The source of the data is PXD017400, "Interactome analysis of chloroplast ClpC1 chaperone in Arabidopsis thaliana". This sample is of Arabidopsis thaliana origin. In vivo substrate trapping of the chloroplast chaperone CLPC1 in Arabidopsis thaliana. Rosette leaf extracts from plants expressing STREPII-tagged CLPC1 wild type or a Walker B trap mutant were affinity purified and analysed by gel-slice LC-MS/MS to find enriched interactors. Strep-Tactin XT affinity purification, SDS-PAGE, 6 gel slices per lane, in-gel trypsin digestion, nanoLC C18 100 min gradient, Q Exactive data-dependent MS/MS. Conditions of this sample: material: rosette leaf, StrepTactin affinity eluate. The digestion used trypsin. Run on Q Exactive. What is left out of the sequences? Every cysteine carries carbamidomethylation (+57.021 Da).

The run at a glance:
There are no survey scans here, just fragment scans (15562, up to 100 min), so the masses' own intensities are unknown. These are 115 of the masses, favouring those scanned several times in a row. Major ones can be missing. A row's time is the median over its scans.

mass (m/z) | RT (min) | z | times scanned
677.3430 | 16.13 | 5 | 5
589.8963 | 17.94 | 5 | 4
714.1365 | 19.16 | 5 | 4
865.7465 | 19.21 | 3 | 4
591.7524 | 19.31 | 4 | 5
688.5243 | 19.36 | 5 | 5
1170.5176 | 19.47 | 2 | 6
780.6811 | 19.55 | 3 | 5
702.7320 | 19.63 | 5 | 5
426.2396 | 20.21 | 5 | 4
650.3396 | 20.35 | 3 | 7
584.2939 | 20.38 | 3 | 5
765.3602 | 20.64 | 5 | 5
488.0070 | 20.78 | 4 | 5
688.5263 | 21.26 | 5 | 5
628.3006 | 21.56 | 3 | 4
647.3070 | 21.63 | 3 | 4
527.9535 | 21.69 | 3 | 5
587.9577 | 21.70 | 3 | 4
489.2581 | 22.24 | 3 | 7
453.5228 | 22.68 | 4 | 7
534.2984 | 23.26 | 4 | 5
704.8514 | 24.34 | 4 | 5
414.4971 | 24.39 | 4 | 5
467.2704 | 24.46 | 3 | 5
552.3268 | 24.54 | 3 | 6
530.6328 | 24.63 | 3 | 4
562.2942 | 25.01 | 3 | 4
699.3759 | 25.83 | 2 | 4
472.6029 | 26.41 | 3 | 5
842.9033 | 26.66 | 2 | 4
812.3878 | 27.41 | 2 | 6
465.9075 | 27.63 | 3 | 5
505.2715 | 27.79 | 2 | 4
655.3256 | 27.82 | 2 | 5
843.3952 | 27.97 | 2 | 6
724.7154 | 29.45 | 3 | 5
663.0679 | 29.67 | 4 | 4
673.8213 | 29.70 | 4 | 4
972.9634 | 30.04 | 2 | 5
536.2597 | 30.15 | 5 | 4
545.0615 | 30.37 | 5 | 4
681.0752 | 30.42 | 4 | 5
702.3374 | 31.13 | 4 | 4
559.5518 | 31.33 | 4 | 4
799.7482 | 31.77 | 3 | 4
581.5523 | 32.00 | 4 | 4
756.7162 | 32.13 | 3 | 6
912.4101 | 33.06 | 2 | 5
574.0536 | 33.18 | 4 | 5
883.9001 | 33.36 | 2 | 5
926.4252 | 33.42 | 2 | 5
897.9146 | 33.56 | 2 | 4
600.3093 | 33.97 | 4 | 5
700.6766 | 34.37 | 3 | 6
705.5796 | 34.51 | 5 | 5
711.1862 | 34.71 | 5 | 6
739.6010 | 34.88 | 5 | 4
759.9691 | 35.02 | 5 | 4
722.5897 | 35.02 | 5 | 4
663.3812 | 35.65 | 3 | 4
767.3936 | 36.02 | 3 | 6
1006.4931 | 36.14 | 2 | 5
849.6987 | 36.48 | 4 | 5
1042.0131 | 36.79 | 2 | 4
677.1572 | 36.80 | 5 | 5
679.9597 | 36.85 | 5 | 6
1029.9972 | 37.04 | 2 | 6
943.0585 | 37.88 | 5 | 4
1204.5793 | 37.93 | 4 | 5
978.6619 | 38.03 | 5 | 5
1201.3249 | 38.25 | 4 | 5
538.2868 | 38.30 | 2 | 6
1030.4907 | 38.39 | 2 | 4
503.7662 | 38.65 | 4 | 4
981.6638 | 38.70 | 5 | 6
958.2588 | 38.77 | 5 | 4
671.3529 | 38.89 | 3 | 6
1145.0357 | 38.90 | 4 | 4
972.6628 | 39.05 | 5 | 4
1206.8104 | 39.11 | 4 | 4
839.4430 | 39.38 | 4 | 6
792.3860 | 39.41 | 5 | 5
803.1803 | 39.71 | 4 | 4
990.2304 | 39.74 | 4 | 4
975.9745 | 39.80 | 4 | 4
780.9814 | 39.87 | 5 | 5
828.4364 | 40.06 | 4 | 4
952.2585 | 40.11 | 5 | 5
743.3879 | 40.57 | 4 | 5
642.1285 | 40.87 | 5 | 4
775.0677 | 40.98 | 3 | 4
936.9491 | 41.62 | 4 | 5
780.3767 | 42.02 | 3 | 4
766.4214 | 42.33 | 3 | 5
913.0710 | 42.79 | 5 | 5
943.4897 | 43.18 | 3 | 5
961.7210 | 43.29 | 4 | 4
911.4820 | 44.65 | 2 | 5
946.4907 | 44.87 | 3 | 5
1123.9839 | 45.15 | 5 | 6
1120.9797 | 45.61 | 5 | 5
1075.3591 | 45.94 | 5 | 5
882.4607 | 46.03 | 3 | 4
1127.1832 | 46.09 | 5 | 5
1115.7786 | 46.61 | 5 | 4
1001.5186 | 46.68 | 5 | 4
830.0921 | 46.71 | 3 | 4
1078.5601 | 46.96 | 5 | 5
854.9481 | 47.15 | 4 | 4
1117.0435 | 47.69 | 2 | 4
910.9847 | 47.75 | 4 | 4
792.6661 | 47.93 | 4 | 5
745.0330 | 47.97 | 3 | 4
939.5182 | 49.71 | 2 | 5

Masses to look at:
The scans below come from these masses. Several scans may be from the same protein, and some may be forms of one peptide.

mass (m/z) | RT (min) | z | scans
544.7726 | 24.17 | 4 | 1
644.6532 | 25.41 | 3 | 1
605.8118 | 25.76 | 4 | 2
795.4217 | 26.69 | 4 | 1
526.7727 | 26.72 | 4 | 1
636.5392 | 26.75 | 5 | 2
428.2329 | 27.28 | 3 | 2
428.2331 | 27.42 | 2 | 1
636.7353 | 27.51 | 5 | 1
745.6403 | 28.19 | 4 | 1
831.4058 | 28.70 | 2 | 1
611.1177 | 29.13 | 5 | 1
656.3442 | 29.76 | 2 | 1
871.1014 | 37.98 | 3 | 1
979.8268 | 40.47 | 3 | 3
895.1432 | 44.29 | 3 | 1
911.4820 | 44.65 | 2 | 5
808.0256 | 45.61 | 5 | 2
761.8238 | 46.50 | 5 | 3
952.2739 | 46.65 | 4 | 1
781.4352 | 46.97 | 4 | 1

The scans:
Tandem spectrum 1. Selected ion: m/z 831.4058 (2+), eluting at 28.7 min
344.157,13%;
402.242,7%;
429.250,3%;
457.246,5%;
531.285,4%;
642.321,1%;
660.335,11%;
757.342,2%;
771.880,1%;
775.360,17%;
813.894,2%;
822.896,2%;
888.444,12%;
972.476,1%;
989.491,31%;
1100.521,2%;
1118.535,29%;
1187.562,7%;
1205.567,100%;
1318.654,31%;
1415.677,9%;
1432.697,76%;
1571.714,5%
Putative peptide: TQNLSETIDEEGLGR [99%]
Source protein: MAR-binding filament-like protein (At2g14910, O82329)
Explained peaks: y5 at 531.285 | y6 at 660.335 | y7 at 775.360 | y8 at 888.444 | y9 at 989.491 | y10 at 1118.535 | y11 at 1205.567 | y12 at 1318.654 | y13 at 1432.697 | b3 at 344.157 | b4 at 457.246 | y6-H2O at 642.321 | y10-H2O at 1100.521 | y11-H2O at 1187.562 | y13-NH3 at 1415.677 | y14-H2O 2+ at 771.880 | b7-NH3 at 757.342 | a4 at 429.250 | p-NH3 2+ at 822.896

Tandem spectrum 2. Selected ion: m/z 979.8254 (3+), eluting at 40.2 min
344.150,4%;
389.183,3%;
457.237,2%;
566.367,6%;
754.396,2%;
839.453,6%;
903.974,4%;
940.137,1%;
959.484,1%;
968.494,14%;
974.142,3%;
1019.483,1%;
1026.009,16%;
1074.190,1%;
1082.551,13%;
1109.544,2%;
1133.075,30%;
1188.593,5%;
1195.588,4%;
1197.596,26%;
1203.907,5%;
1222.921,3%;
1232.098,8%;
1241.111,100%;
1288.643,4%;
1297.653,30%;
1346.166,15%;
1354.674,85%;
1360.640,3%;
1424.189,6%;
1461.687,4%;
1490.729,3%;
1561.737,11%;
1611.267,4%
Putative peptide: TQNLSETIDEEGLGRVSSEAQEYILR [90%]
Source protein: MAR-binding filament-like protein (At2g14910, O82329)
Explained peaks: y10 at 1195.588 | y13 2+ at 754.396 | y15 2+ at 839.453 | y16 2+ at 903.974 | y17 2+ at 968.494 | y18 2+ at 1026.009 | y19 2+ at 1082.551 | y20 2+ at 1133.075 | y21 2+ at 1197.596 | y22 2+ at 1241.111 | y23 2+ at 1297.653 | y24 2+ at 1354.674 | b4 at 457.237 | y17-H2O 2+ at 959.484 | y21-H2O 2+ at 1188.593 | y22-H2O 2+ at 1232.098 | y23-H2O 2+ at 1288.643 | y24-NH3 2+ at 1346.166 | p-NH3 3+ at 974.142

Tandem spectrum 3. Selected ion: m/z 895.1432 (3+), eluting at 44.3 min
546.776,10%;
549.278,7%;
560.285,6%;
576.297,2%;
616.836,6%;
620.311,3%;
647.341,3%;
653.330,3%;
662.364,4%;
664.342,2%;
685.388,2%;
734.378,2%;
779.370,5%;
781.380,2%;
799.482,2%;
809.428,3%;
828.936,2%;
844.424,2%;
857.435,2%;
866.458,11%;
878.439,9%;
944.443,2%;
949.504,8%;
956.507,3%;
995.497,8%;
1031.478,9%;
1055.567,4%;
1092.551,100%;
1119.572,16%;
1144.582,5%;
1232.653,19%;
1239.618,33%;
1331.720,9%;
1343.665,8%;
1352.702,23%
Putative peptide: YIVEAASKGAELVLFPEGFIGGYPR [99%]
Source protein: Nitrilase 1 (NIT1, P32961)
Explained peaks: y5 at 549.278 | y6 at 662.364 | y7 at 809.428 | y8 at 866.458 | y9 at 995.497 | y10 at 1092.551 | y10 2+ at 546.776 | y11 at 1239.618 | y11 2+ at 620.311 | y12 at 1352.702 | b5 at 576.297 | b6 at 647.341 | b7 at 734.378 | b11 at 1119.572 | b11 2+ at 560.285 | b12 at 1232.653 | b12 2+ at 616.836 | b13 at 1331.720

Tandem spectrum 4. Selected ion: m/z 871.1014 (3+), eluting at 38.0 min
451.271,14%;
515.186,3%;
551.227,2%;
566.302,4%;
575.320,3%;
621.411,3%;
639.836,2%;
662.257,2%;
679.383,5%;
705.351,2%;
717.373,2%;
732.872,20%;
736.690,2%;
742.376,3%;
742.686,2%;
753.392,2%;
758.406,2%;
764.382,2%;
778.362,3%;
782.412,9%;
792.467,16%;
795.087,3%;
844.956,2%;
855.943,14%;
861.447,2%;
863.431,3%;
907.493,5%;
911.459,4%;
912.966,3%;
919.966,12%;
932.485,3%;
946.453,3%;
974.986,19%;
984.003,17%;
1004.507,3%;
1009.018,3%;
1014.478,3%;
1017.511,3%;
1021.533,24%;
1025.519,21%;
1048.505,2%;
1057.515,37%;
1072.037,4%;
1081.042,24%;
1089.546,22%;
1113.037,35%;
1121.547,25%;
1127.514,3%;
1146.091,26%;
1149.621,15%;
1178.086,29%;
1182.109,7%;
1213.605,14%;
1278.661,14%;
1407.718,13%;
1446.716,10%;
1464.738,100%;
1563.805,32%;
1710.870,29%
Putative peptide: NAALQM[+15.9949]QQFVGEEKNDLLDYLR [99%]
Source protein: MAR-binding filament-like protein (At2g14910, O82329)
Explained peaks: y3 at 451.271 | y4 at 566.302 | y5 at 679.383 | y6 at 792.467 | y7 at 907.493 | y8 at 1021.533 | y9 at 1149.621 | y9 2+ at 575.320 | y10 at 1278.661 | y10 2+ at 639.836 | y11 at 1407.718 | y12 at 1464.738 | y12 2+ at 732.872 | y13 at 1563.805 | y13 2+ at 782.412 | y14 at 1710.870 | y14 2+ at 855.943 | y15 2+ at 919.966 | y16 2+ at 984.003 | y17 2+ at 1057.515 | y18 2+ at 1121.547 | y19 2+ at 1178.086 | y20 2+ at 1213.605 | b9 at 1048.505 | y8-NH3 at 1004.507 | y12-H2O at 1446.716 | y15-NH3 2+ at 911.459 | y16-H2O 2+ at 974.986 | y17-CH4SO 2+ at 1025.519 | y18-CH4SO 2+ at 1089.546 | y18-NH3 2+ at 1113.037 | y19-CH4SO 2+ at 1146.091 | M[+15.9949]QQF internal at 551.227

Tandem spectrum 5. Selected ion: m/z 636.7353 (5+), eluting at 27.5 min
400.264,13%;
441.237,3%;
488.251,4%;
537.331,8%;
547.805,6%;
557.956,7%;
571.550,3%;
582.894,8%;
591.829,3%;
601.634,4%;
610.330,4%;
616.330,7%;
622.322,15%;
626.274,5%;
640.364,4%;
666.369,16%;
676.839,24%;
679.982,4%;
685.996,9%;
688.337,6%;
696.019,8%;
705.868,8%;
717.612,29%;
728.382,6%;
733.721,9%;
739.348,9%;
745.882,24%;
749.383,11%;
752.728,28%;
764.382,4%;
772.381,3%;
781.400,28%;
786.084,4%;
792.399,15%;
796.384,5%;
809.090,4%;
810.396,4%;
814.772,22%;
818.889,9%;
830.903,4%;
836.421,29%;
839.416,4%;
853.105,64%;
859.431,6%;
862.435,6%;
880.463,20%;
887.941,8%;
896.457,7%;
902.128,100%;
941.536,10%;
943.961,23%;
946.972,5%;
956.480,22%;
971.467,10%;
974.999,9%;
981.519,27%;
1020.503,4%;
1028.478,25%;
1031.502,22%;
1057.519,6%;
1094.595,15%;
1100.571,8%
Putative peptide: AKLYFDSVGHYSRPDVLHLTVN[+0.9840]EHPRK [98%]
Source protein: Nitrilase 1 (NIT1, P32961)
Explained peaks: y3 at 400.264 | y4 at 537.331 | y5 at 666.369 | y6 at 781.400 | y7 at 880.463 | y9 at 1094.595 | y9 2+ at 547.805 | y10 2+ at 616.330 | y19 3+ at 752.728 | y21 3+ at 814.772 | y22 3+ at 853.105 | y23 3+ at 902.128 | y24 3+ at 956.480 | b9 at 981.519 | b17 2+ at 974.999 | b18 3+ at 696.019 | b19 3+ at 733.721 | y6-NH3 at 764.382 | b10-H2O at 1100.571

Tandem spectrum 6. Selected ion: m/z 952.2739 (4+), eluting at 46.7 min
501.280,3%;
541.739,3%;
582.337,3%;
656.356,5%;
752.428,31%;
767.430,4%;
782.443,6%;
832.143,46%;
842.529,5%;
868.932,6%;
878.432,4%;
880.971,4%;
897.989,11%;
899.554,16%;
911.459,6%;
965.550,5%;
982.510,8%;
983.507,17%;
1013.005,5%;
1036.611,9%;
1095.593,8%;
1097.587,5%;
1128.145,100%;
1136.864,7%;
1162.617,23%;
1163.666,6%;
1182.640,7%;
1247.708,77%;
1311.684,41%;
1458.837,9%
Putative peptide: SLQPEKVAELSEPAAPEVKETIHSVVHGLLATLSPK via the M+1 peak [85%]
Source protein: MAR-binding filament-like protein (At2g14910, O82329)
Explained peaks: y8 at 842.529 | y9 at 899.554 | y10 at 1036.611 | y14 at 1458.837 | y18 2+ at 965.550 | y21 2+ at 1128.145 | y21 3+ at 752.428 | y22 2+ at 1163.666 | y24 2+ at 1247.708 | y24 3+ at 832.143 | b7 at 782.443 | b9 at 982.510 | b10 at 1095.593 | b11 at 1182.640 | b12 at 1311.684 | b12 2+ at 656.356 | b9 13C at 983.507

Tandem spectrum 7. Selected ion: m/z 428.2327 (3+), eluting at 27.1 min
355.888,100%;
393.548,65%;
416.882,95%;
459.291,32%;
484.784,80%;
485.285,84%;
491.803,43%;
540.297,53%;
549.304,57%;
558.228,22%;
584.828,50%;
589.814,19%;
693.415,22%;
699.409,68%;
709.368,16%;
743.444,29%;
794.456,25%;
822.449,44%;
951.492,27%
Putative peptide: NAEYRLFLEK [90%]
Source protein: MAR-binding filament-like protein (At2g14910, O82329)
Explained peaks: y7 2+ at 484.784 | y8 2+ at 549.304 | y9 2+ at 584.828 | y8-H2O 2+ at 540.297 | y7 2+ 13C at 485.285

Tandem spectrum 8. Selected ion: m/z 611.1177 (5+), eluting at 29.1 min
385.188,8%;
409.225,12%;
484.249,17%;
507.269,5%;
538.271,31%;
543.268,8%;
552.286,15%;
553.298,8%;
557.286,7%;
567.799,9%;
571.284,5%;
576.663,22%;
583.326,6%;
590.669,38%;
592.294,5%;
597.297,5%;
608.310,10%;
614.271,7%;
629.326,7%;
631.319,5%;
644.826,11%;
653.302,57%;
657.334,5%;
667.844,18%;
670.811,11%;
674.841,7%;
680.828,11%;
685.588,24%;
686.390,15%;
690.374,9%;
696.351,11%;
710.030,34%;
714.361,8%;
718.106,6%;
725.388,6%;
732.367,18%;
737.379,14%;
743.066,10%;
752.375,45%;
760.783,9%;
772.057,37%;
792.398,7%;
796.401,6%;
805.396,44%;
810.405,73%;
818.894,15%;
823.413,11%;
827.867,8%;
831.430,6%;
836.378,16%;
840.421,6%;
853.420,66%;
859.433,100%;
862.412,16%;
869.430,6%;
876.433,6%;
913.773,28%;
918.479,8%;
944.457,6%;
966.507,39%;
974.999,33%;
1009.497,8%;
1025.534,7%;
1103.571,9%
Against scan 5, this peptide measures about 128.09 Da lighter. The peaks in common include scan 5's b17 2+. Shifted by that mass, divided by the ion's charge: that scan's y5 to 538.271 (y4 here), y6 to 653.302 (y5 here), y7 to 752.375 (y6 here), y9 to 966.507 (y8 here), y10 2+ to 552.286 (y9 2+ here).
Putative peptide: AKLYFDSVGHYSRPDVLHLTVN[+0.9840]EHPR [90%]
Source protein: Nitrilase 1 (NIT1, P32961)
Explained peaks: y3 at 409.225 | y4 at 538.271 | y5 at 653.302 | y6 at 752.375 | y7 at 853.420 | y8 at 966.507 | y9 at 1103.571 | y9 2+ at 552.286 | y18 3+ at 710.030 | y20 3+ at 772.057 | y21 3+ at 810.405 | y22 3+ at 859.433 | y23 3+ at 913.773 | b17 2+ at 974.999 | y7-NH3 at 836.378 | y9-H2O 2+ at 543.268

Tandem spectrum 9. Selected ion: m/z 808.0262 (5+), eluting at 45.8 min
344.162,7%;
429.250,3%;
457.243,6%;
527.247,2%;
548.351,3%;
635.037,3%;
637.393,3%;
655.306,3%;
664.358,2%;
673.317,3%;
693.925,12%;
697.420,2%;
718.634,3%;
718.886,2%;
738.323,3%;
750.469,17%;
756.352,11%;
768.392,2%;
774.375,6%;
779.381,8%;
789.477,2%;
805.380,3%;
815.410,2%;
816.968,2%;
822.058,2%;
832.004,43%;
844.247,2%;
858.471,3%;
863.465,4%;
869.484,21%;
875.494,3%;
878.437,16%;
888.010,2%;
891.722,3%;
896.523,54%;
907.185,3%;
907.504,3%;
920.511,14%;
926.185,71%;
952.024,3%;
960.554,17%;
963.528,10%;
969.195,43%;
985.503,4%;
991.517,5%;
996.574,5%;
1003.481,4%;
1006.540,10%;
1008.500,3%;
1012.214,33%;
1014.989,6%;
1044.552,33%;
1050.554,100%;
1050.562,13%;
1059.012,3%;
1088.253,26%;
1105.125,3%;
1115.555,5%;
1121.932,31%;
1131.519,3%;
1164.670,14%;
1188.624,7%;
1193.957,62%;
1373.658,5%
Putative peptide: TQNLSETIDEEGLGRVSSEAQEYILRLQSQLSSVKK [90%]
Source protein: MAR-binding filament-like protein (At2g14910, O82329)
Explained peaks: y7 at 789.477 | y11 2+ at 637.393 | y12 2+ at 693.925 | y13 2+ at 750.469 | y14 2+ at 832.004 | y15 2+ at 896.523 | y16 2+ at 960.554 | y23 3+ at 869.484 | y24 3+ at 907.185 | y25 3+ at 926.185 | y26 3+ at 969.195 | y27 3+ at 1012.214 | y28 3+ at 1050.554 | y29 3+ at 1088.253 | y30 3+ at 1121.932 | y32 3+ at 1193.957 | b3 at 344.162 | b4 at 457.243 | b6 at 673.317 | b7 at 774.375 | b10 at 1131.519 | b20 2+ at 1059.012 | y15-NH3 2+ at 888.010 | b5-NH3 at 527.247 | b6-H2O at 655.306 | b7-H2O at 756.352 | b25-NH3 2+ at 1373.658 | a4 at 429.250

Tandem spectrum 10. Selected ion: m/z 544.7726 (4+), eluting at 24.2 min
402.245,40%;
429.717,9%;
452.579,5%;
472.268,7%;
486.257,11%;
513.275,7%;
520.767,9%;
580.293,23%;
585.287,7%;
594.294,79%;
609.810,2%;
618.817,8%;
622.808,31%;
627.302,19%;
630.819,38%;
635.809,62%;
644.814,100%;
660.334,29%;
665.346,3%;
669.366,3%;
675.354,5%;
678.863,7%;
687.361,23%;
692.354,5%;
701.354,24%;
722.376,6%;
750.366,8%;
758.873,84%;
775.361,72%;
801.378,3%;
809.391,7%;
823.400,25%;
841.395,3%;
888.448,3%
Against scan 1, this peptide measures about 514.26 Da heavier. Recurring here: that scan's y6, y7 and y8.
Putative peptide: RDSRTQNLSETIDEEGLGR [90%]
Source protein: MAR-binding filament-like protein (At2g14910, O82329)
Explained peaks: y4 at 402.245 | y6 at 660.334 | y7 at 775.361 | y8 at 888.448 | b7 2+ at 429.717 | b8 2+ at 486.257 | b10 2+ at 594.294 | b11 2+ at 644.814 | b12 2+ at 701.354 | b13 2+ at 758.873 | b14 2+ at 823.400 | y5-H2O at 513.275 | b7-NH3 at 841.395 | b9-H2O 2+ at 520.767 | b10-H2O 2+ at 585.287 | b11-H2O 2+ at 635.809 | b12-H2O 2+ at 692.354 | b13-NH3 2+ at 750.366

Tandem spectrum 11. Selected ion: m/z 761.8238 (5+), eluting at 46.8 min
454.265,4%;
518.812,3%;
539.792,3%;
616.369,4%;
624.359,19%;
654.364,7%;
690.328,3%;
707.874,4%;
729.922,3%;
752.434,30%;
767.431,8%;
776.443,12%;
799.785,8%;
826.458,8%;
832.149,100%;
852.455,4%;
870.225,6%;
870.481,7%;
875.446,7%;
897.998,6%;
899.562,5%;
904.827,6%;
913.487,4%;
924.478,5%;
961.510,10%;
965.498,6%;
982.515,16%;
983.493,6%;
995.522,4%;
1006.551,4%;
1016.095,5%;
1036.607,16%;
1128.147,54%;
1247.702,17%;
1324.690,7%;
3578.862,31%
Putative peptide: SLQPEKVAELSEPAAPEVKETIHSVVHGLLATLSPK [60%]
Source protein: MAR-binding filament-like protein (At2g14910, O82329), if the peptide is right
Explained peaks: y6 at 616.369 | y9 at 899.562 | y10 at 1036.607 | y10 2+ at 518.812 | y14 2+ at 729.922 | y21 2+ at 1128.147 | y21 3+ at 752.434 | y23 3+ at 799.785 | y24 2+ at 1247.702 | y24 3+ at 832.149 | b9 at 982.515 | b9-NH3 at 965.498 | b10-NH3 2+ at 539.792 | PEKV internal at 454.265

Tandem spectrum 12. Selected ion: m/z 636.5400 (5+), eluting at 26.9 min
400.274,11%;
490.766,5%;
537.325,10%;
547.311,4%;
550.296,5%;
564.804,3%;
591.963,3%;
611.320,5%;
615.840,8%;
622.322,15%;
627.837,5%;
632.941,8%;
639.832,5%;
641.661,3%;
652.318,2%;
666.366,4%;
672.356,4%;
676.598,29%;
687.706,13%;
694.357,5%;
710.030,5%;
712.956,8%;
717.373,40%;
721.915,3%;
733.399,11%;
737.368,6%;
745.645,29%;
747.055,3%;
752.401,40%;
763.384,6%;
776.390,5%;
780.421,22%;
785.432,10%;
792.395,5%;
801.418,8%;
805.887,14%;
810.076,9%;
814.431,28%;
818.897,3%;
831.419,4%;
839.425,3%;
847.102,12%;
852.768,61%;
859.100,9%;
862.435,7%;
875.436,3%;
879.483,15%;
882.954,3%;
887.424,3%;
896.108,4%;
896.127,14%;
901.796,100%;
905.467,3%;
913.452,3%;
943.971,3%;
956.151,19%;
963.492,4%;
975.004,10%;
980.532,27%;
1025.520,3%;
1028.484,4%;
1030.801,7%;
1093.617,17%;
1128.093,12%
Compared with scan 5, this peptide measures about 0.98 Da lighter. Shared peaks include scan 5's b17 2+, y3, y4 and y5. Shifted by that mass, divided by the ion's charge: scan 5's y6 to 780.421, y7 to 879.483, y9 to 1093.617, y9 2+ to 547.311, y10 2+ to 615.840.
Putative peptide: AKLYFDSVGHYSRPDVLHLTVNEHPRK [99%]
Source protein: Nitrilase 1 (NIT1, P32961)
Explained peaks: y3 at 400.274 | y4 at 537.325 | y5 at 666.366 | y6 at 780.421 | y7 at 879.483 | y8 at 980.532 | y8 2+ at 490.766 | y9 at 1093.617 | y9 2+ at 547.311 | y10 2+ at 615.840 | y12 2+ at 721.915 | y17 3+ at 687.706 | y18 3+ at 733.399 | y19 2+ at 1128.093 | y19 3+ at 752.401 | y20 3+ at 785.432 | y21 3+ at 814.431 | y22 3+ at 852.768 | y23 3+ at 901.796 | y24 3+ at 956.151 | b17 2+ at 975.004 | y6-NH3 at 763.384 | b9-H2O at 963.492 | p-H2O 5+ at 632.941

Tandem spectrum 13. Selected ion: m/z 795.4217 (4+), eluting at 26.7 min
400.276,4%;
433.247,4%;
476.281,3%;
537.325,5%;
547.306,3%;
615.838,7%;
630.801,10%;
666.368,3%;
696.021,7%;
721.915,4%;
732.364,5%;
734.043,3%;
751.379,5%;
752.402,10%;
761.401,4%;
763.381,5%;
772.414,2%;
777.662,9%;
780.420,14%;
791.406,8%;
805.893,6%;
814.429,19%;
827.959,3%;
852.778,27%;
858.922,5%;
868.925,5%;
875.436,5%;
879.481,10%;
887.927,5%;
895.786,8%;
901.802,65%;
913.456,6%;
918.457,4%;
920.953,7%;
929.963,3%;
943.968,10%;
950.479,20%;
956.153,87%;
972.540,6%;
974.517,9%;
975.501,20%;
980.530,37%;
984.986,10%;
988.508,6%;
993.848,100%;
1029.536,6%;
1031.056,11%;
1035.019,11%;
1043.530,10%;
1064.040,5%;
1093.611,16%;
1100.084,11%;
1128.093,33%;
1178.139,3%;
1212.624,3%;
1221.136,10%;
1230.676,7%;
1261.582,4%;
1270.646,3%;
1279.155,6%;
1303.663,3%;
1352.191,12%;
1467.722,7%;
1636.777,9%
The same neutral mass as scan 12, at another charge and at about the same time. The peaks in common include that scan's y10 2+, y12 2+, y19 2+, y19 3+, y21 3+, y22 3+, y23 3+ and y24 3+.
Putative peptide: AKLYFDSVGHYSRPDVLHLTVNEHPRK [99%]
Source protein: Nitrilase 1 (NIT1, P32961)
Explained peaks: y4 at 537.325 | y5 at 666.368 | y6 at 780.420 | y7 at 879.481 | y8 at 980.530 | y9 at 1093.611 | y9 2+ at 547.306 | y10 at 1230.676 | y10 2+ at 615.838 | y12 2+ at 721.915 | y14 2+ at 827.959 | y17 2+ at 1031.056 | y19 2+ at 1128.093 | y19 3+ at 752.402 | y21 2+ at 1221.136 | y21 3+ at 814.429 | y22 3+ at 852.778 | y23 2+ at 1352.191 | y23 3+ at 901.802 | y24 3+ at 956.153 | y25 3+ at 993.848 | y26 4+ at 777.662 | b4 at 476.281 | b15 2+ at 868.925 | b16 2+ at 918.457 | b18 2+ at 1043.530 | b18 3+ at 696.021 | b19 2+ at 1100.084 | y6-NH3 at 763.381 | y21-NH3 2+ at 1212.624 | b18-NH3 2+ at 1035.019

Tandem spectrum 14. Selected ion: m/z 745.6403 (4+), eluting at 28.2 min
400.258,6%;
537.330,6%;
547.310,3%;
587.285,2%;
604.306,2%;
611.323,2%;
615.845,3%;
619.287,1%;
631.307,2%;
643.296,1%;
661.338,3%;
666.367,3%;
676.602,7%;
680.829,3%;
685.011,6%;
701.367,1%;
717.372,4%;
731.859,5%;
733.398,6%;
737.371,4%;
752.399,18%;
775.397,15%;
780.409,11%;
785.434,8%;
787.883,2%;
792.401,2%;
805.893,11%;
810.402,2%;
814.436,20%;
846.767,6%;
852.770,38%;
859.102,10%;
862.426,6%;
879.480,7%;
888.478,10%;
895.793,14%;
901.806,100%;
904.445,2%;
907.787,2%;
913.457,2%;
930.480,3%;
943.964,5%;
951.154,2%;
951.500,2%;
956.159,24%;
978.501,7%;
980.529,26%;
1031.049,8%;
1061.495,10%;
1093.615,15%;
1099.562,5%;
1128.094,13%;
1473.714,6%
Against scan 13, this peptide measures about 199.13 Da lighter. Shared peaks include that scan's y10 2+, y17 2+, y19 2+, y19 3+, y21 3+, y22 3+, y23 3+ and y24 3+. Moved by the same mass, divided by the ion's charge: scan 13's b18 2+ to 943.964 (b16 2+ here).
Putative peptide: LYFDSVGHYSRPDVLHLTVNEHPRK [99%]
Source protein: Nitrilase 1 (NIT1, P32961)
Explained peaks: y4 at 537.330 | y5 at 666.367 | y6 at 780.409 | y7 at 879.480 | y8 at 980.529 | y9 at 1093.615 | y9 2+ at 547.310 | y10 2+ at 615.845 | y17 2+ at 1031.049 | y18 2+ at 1099.562 | y18 3+ at 733.398 | y19 2+ at 1128.094 | y19 3+ at 752.399 | y20 3+ at 785.434 | y21 3+ at 814.436 | y22 3+ at 852.770 | y23 3+ at 901.806 | y23 4+ at 676.602 | y24 3+ at 956.159 | b16 2+ at 943.964

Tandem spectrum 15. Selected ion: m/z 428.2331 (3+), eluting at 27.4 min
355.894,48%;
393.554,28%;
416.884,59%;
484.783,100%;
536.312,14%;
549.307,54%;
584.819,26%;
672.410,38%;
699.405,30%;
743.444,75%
The same precursor as scan 7 and at about the same time. The peaks in common include scan 7's y7 2+, y8 2+ and y9 2+.
Putative peptide: NAEYRLFLEK [90%]
Source protein: MAR-binding filament-like protein (At2g14910, O82329)
Explained peaks: y4 at 536.312 | y7 2+ at 484.783 | y8 2+ at 549.307 | y9 2+ at 584.819

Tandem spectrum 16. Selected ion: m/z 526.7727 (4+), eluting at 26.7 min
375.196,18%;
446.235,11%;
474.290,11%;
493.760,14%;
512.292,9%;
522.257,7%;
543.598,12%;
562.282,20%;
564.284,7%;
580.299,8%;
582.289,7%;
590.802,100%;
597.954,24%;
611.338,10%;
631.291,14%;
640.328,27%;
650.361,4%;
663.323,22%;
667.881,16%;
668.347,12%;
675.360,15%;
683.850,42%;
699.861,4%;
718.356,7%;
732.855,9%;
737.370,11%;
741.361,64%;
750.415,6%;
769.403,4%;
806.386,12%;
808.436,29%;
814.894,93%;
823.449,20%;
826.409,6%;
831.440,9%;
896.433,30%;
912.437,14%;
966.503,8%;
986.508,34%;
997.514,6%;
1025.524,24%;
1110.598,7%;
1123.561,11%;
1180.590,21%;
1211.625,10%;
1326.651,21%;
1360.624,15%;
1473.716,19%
Against scan 13, the neutral mass is about 1074.60 Da lighter. Shifted by that mass, divided by the ion's charge: scan 13's y17 2+ to 493.760 (y8 2+ here), y19 2+ to 590.802 (y10 2+ here), y21 2+ to 683.850 (y12 2+ here), y23 2+ to 814.894 (y14 2+ here), y23 3+ to 543.598 (y14 3+ here).
Putative peptide: AKLYFDSVGHYSRPDVLH [99%]
Source protein: Nitrilase 1 (NIT1, P32961) (or a close relative)
Explained peaks: y5 at 580.299 | y7 at 823.449 | y8 at 986.508 | y8 2+ at 493.760 | y9 at 1123.561 | y9 2+ at 562.282 | y9 3+ at 375.196 | y10 at 1180.590 | y10 2+ at 590.802 | y11 2+ at 640.328 | y12 2+ at 683.850 | y13 2+ at 741.361 | y14 2+ at 814.894 | y14 3+ at 543.598 | y15 2+ at 896.433 | y15 3+ at 597.954 | y10-NH3 2+ at 582.289 | y13-NH3 2+ at 732.855 | y14-NH3 2+ at 806.386 | b17-NH3 2+ at 966.503

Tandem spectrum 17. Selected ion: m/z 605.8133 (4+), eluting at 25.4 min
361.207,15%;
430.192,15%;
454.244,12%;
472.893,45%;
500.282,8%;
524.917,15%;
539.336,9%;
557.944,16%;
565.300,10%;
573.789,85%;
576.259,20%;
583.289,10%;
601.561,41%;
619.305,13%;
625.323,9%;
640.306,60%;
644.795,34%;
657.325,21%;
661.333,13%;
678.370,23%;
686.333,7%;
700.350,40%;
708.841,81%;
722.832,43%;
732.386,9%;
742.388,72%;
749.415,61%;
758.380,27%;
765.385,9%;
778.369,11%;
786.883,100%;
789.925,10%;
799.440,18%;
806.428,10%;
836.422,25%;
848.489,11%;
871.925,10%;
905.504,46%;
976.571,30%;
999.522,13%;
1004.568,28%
Putative peptide: GFRFGLAVGVHNEEGRDEFRK [90%]
Source protein: Nitrilase 1 (NIT1, P32961)
Explained peaks: y7 2+ at 454.244 | y9 2+ at 583.289 | y10 2+ at 640.306 | y11 2+ at 708.841 | y11 3+ at 472.893 | y12 2+ at 758.380 | y13 2+ at 786.883 | y13 3+ at 524.917 | y14 2+ at 836.422 | y14 3+ at 557.944 | y15 2+ at 871.925 | b6 at 678.370 | b7 at 749.415 | b8 at 848.489 | b9 at 905.504 | b10 at 1004.568 | y13-NH3 2+ at 778.369 | b6-NH3 at 661.333 | b7-NH3 at 732.386 | a10 at 976.571 | p-NH3 4+ at 601.561

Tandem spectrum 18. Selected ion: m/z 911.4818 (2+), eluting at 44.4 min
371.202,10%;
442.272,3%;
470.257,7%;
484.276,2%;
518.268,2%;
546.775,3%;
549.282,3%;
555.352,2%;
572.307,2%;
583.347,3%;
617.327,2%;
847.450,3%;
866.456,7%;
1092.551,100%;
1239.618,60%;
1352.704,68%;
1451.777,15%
Against scan 3, this peptide measures about 861.46 Da lighter. The peaks in common include scan 3's y5, y8, y10, y10 2+, y11 and y12. Moved by the same mass: scan 3's b13 to 470.257 (b5 here).
Putative peptide: GAELVLFPEGFIGGYPR [90%]
Source protein: Nitrilase 1 (NIT1, P32961)
Explained peaks: y5 at 549.282 | y8 at 866.456 | y10 at 1092.551 | y10 2+ at 546.775 | y11 at 1239.618 | y12 at 1352.704 | y13 at 1451.777 | y15 2+ at 847.450 | b5 at 470.257 | b6 at 583.347 | a6 at 555.352

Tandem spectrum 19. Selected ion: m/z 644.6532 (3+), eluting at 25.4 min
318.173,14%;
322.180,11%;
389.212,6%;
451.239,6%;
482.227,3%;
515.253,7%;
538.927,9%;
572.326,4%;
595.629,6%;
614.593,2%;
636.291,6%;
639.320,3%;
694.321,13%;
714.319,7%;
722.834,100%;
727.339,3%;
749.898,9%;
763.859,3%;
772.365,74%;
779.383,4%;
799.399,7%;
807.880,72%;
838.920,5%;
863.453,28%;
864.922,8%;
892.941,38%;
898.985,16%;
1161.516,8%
Putative peptide: FGLAVGVHNEEGRDEFR [90%]
Source protein: Nitrilase 1 (NIT1, P32961) (or a close relative)
Explained peaks: y3 at 451.239 | y6 at 779.383 | y11 2+ at 694.321 | y12 2+ at 722.834 | y13 2+ at 772.365 | y14 2+ at 807.880 | y14 3+ at 538.927 | y16 2+ at 892.941 | y16 3+ at 595.629 | b4 at 389.212 | y12-NH3 2+ at 714.319 | y13-NH3 2+ at 763.859

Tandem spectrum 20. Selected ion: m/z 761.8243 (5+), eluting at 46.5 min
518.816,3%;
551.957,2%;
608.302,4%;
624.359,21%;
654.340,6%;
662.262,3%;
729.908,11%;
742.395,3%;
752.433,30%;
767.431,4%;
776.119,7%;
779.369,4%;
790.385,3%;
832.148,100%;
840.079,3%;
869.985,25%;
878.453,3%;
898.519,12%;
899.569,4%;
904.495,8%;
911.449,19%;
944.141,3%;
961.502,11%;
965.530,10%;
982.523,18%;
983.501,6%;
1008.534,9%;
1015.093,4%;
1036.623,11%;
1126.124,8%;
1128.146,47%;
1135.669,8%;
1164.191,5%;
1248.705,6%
Putative peptide: SLQPEKVAELSEPAAPEVKETIHSVVHGLLATLSPK [90%]
Source protein: MAR-binding filament-like protein (At2g14910, O82329)
Explained peaks: y9 at 899.569 | y10 at 1036.623 | y10 2+ at 518.816 | y11 at 1135.669 | y19 2+ at 1015.093 | y21 2+ at 1128.146 | y21 3+ at 752.433 | y22 3+ at 776.119 | y24 3+ at 832.148 | y29 3+ at 1008.534 | b9 at 982.523

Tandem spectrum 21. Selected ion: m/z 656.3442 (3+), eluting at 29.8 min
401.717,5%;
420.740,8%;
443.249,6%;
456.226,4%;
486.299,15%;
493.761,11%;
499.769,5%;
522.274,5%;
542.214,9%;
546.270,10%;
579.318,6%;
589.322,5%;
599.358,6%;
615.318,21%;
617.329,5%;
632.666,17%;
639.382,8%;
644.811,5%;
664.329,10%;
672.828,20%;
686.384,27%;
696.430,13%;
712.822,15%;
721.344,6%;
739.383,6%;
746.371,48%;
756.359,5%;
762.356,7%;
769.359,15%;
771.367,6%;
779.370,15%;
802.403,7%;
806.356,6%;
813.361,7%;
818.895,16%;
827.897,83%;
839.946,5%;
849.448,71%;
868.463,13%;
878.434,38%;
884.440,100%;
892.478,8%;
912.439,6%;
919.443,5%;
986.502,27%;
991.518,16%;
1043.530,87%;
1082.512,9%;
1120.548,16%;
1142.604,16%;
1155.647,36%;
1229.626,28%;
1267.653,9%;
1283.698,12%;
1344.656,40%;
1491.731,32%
Against scan 16, this peptide measures about 137.05 Da lighter. Shifted by that mass, divided by the ion's charge: scan 16's y5 to 443.249 (y4 here), y7 to 686.384 (y6 here), y8 to 849.448 (y7 here), y9 to 986.502 (y8 here), y9 2+ to 493.761 (y8 2+ here).
Putative peptide: AKLYFDSVGHYSRPDVL [99%]
Source protein: Nitrilase 1 (NIT1, P32961) (or a close relative)
Explained peaks: y4 at 443.249 | y5 at 599.358 | y6 at 686.384 | y7 at 849.448 | y8 at 986.502 | y8 2+ at 493.761 | y9 at 1043.530 | y9 2+ at 522.274 | y10 at 1142.604 | y11 at 1229.626 | y11 2+ at 615.318 | y12 at 1344.656 | y12 2+ at 672.828 | y13 at 1491.731 | y13 2+ at 746.371 | y14 2+ at 827.897 | y15 2+ at 884.440 | y12-NH3 2+ at 664.329 | y14-H2O 2+ at 818.895 | b6-NH3 at 721.344 | b14-H2O 2+ at 802.403

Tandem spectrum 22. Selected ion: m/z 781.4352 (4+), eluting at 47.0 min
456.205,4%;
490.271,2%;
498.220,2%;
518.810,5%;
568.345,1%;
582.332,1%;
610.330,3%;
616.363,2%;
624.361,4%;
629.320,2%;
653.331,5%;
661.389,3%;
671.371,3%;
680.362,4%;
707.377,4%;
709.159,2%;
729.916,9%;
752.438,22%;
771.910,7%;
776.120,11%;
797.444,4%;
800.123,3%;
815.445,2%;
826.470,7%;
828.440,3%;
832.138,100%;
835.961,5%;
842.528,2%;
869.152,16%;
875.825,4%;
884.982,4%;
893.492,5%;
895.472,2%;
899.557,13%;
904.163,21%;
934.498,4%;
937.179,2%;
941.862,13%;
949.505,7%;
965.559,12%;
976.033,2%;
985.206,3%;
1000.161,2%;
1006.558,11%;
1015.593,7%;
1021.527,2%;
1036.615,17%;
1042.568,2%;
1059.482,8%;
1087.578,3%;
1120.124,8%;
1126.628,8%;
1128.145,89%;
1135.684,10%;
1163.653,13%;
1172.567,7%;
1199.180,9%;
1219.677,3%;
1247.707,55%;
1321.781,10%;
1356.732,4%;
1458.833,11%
Relative to scan 20, this peptide measures about 682.37 Da lighter. Recurring here: scan 20's y9, y10, y10 2+, y11, y21 2+, y21 3+, y22 3+ and y24 3+.
Putative peptide: VAELSEPAAPEVKETIHSVVHGLLATLSPK [90%]
Source protein: MAR-binding filament-like protein (At2g14910, O82329)
Explained peaks: y6 at 616.363 | y8 at 842.528 | y9 at 899.557 | y10 at 1036.615 | y10 2+ at 518.810 | y11 at 1135.684 | y11 2+ at 568.345 | y13 at 1321.781 | y13 2+ at 661.389 | y14 at 1458.833 | y14 2+ at 729.916 | y18 2+ at 965.559 | y21 2+ at 1128.145 | y21 3+ at 752.438 | y22 2+ at 1163.653 | y22 3+ at 776.120 | y23 2+ at 1199.180 | y24 2+ at 1247.707 | y24 3+ at 832.138 | y26 3+ at 904.163 | y27 3+ at 941.862 | b6 at 629.320

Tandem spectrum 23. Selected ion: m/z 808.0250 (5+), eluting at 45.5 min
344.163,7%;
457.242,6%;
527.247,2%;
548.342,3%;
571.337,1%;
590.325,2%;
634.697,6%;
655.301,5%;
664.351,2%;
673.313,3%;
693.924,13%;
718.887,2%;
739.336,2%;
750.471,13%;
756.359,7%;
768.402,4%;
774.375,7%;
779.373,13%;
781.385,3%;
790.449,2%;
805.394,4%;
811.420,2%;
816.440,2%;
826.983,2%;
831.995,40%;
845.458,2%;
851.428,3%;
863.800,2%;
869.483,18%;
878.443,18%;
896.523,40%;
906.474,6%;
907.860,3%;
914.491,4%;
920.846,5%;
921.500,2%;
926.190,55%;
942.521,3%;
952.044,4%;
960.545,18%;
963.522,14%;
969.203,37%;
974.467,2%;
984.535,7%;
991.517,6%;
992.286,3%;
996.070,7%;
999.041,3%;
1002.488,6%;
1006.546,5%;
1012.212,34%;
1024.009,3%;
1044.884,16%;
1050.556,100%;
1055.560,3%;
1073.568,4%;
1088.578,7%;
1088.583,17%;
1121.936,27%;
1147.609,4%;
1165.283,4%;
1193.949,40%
The same precursor as scan 9 and at about the same time. Recurring here: that scan's y16 2+, y23 3+, y25 3+, y26 3+, y27 3+, y28 3+, y30 3+ and y32 3+.
Putative peptide: TQNLSETIDEEGLGRVSSEAQEYILRLQSQLSSVKK [90%]
Source protein: MAR-binding filament-like protein (At2g14910, O82329)
Explained peaks: y5 at 548.342 | y12 2+ at 693.924 | y13 2+ at 750.471 | y14 2+ at 831.995 | y15 2+ at 896.523 | y16 2+ at 960.545 | y17 2+ at 996.070 | y20 2+ at 1147.609 | y23 3+ at 869.483 | y25 3+ at 926.190 | y26 3+ at 969.203 | y27 3+ at 1012.212 | y28 3+ at 1050.556 | y30 3+ at 1121.936 | y32 3+ at 1193.949 | b3 at 344.163 | b4 at 457.242 | b6 at 673.313 | b7 at 774.375 | b9 at 1002.488 | y16-NH3 2+ at 952.044 | b5-NH3 at 527.247 | b6-H2O at 655.301 | b7-H2O at 756.359

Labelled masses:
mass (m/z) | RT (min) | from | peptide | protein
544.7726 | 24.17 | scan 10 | RDSRTQNLSETIDEEGLGR | MAR-binding filament-like protein (O82329)
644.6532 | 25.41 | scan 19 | FGLAVGVHNEEGRDEFR | NIT1 (or a close relative)
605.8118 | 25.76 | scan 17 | GFRFGLAVGVHNEEGRDEFRK | NIT1
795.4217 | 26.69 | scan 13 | AKLYFDSVGHYSRPDVLHLTVNEHPRK | NIT1
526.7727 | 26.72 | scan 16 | AKLYFDSVGHYSRPDVLH | NIT1 (or a close relative)
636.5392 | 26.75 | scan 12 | AKLYFDSVGHYSRPDVLHLTVNEHPRK | NIT1
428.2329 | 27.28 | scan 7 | NAEYRLFLEK | MAR-binding filament-like protein (O82329)
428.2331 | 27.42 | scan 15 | NAEYRLFLEK | MAR-binding filament-like protein (O82329)
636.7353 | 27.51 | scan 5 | AKLYFDSVGHYSRPDVLHLTVN[+0.9840]EHPRK | NIT1
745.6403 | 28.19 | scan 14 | LYFDSVGHYSRPDVLHLTVNEHPRK | NIT1
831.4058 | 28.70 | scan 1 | TQNLSETIDEEGLGR | MAR-binding filament-like protein (O82329)
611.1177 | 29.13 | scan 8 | AKLYFDSVGHYSRPDVLHLTVN[+0.9840]EHPR | NIT1
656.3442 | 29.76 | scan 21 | AKLYFDSVGHYSRPDVL | NIT1 (or a close relative)
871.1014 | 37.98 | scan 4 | NAALQM[+15.9949]QQFVGEEKNDLLDYLR | MAR-binding filament-like protein (O82329)
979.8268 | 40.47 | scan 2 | TQNLSETIDEEGLGRVSSEAQEYILR | MAR-binding filament-like protein (O82329)
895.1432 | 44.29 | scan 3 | YIVEAASKGAELVLFPEGFIGGYPR | NIT1
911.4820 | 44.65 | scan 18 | GAELVLFPEGFIGGYPR | NIT1
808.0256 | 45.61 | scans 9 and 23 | TQNLSETIDEEGLGRVSSEAQEYILRLQSQLSSVKK | MAR-binding filament-like protein (O82329)
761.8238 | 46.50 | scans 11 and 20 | SLQPEKVAELSEPAAPEVKETIHSVVHGLLATLSPK | MAR-binding filament-like protein (O82329)
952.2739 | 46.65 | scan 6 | SLQPEKVAELSEPAAPEVKETIHSVVHGLLATLSPK via the M+1 peak | MAR-binding filament-like protein (O82329)
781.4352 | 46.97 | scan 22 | VAELSEPAAPEVKETIHSVVHGLLATLSPK | MAR-binding filament-like protein (O82329)

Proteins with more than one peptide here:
- Scans 1, 2, 4, 6, 7, 9, 10, 15, 20, 22 and 23: 8 peptides of MAR-binding filament-like protein (At2g14910, O82329). These scans cover residues 151-160, 195-234 and 243-300 of its 386 residues. Scan 11 may belong here too.
- Scans 3, 5, 8, 12, 13, 14, 16, 17, 18, 19 and 21: 9 peptides of Nitrilase 1 (NIT1, P32961). These scans cover residues 49-94 and 303-329 of its 346 residues. 3 of the peptides could also come from a close relative.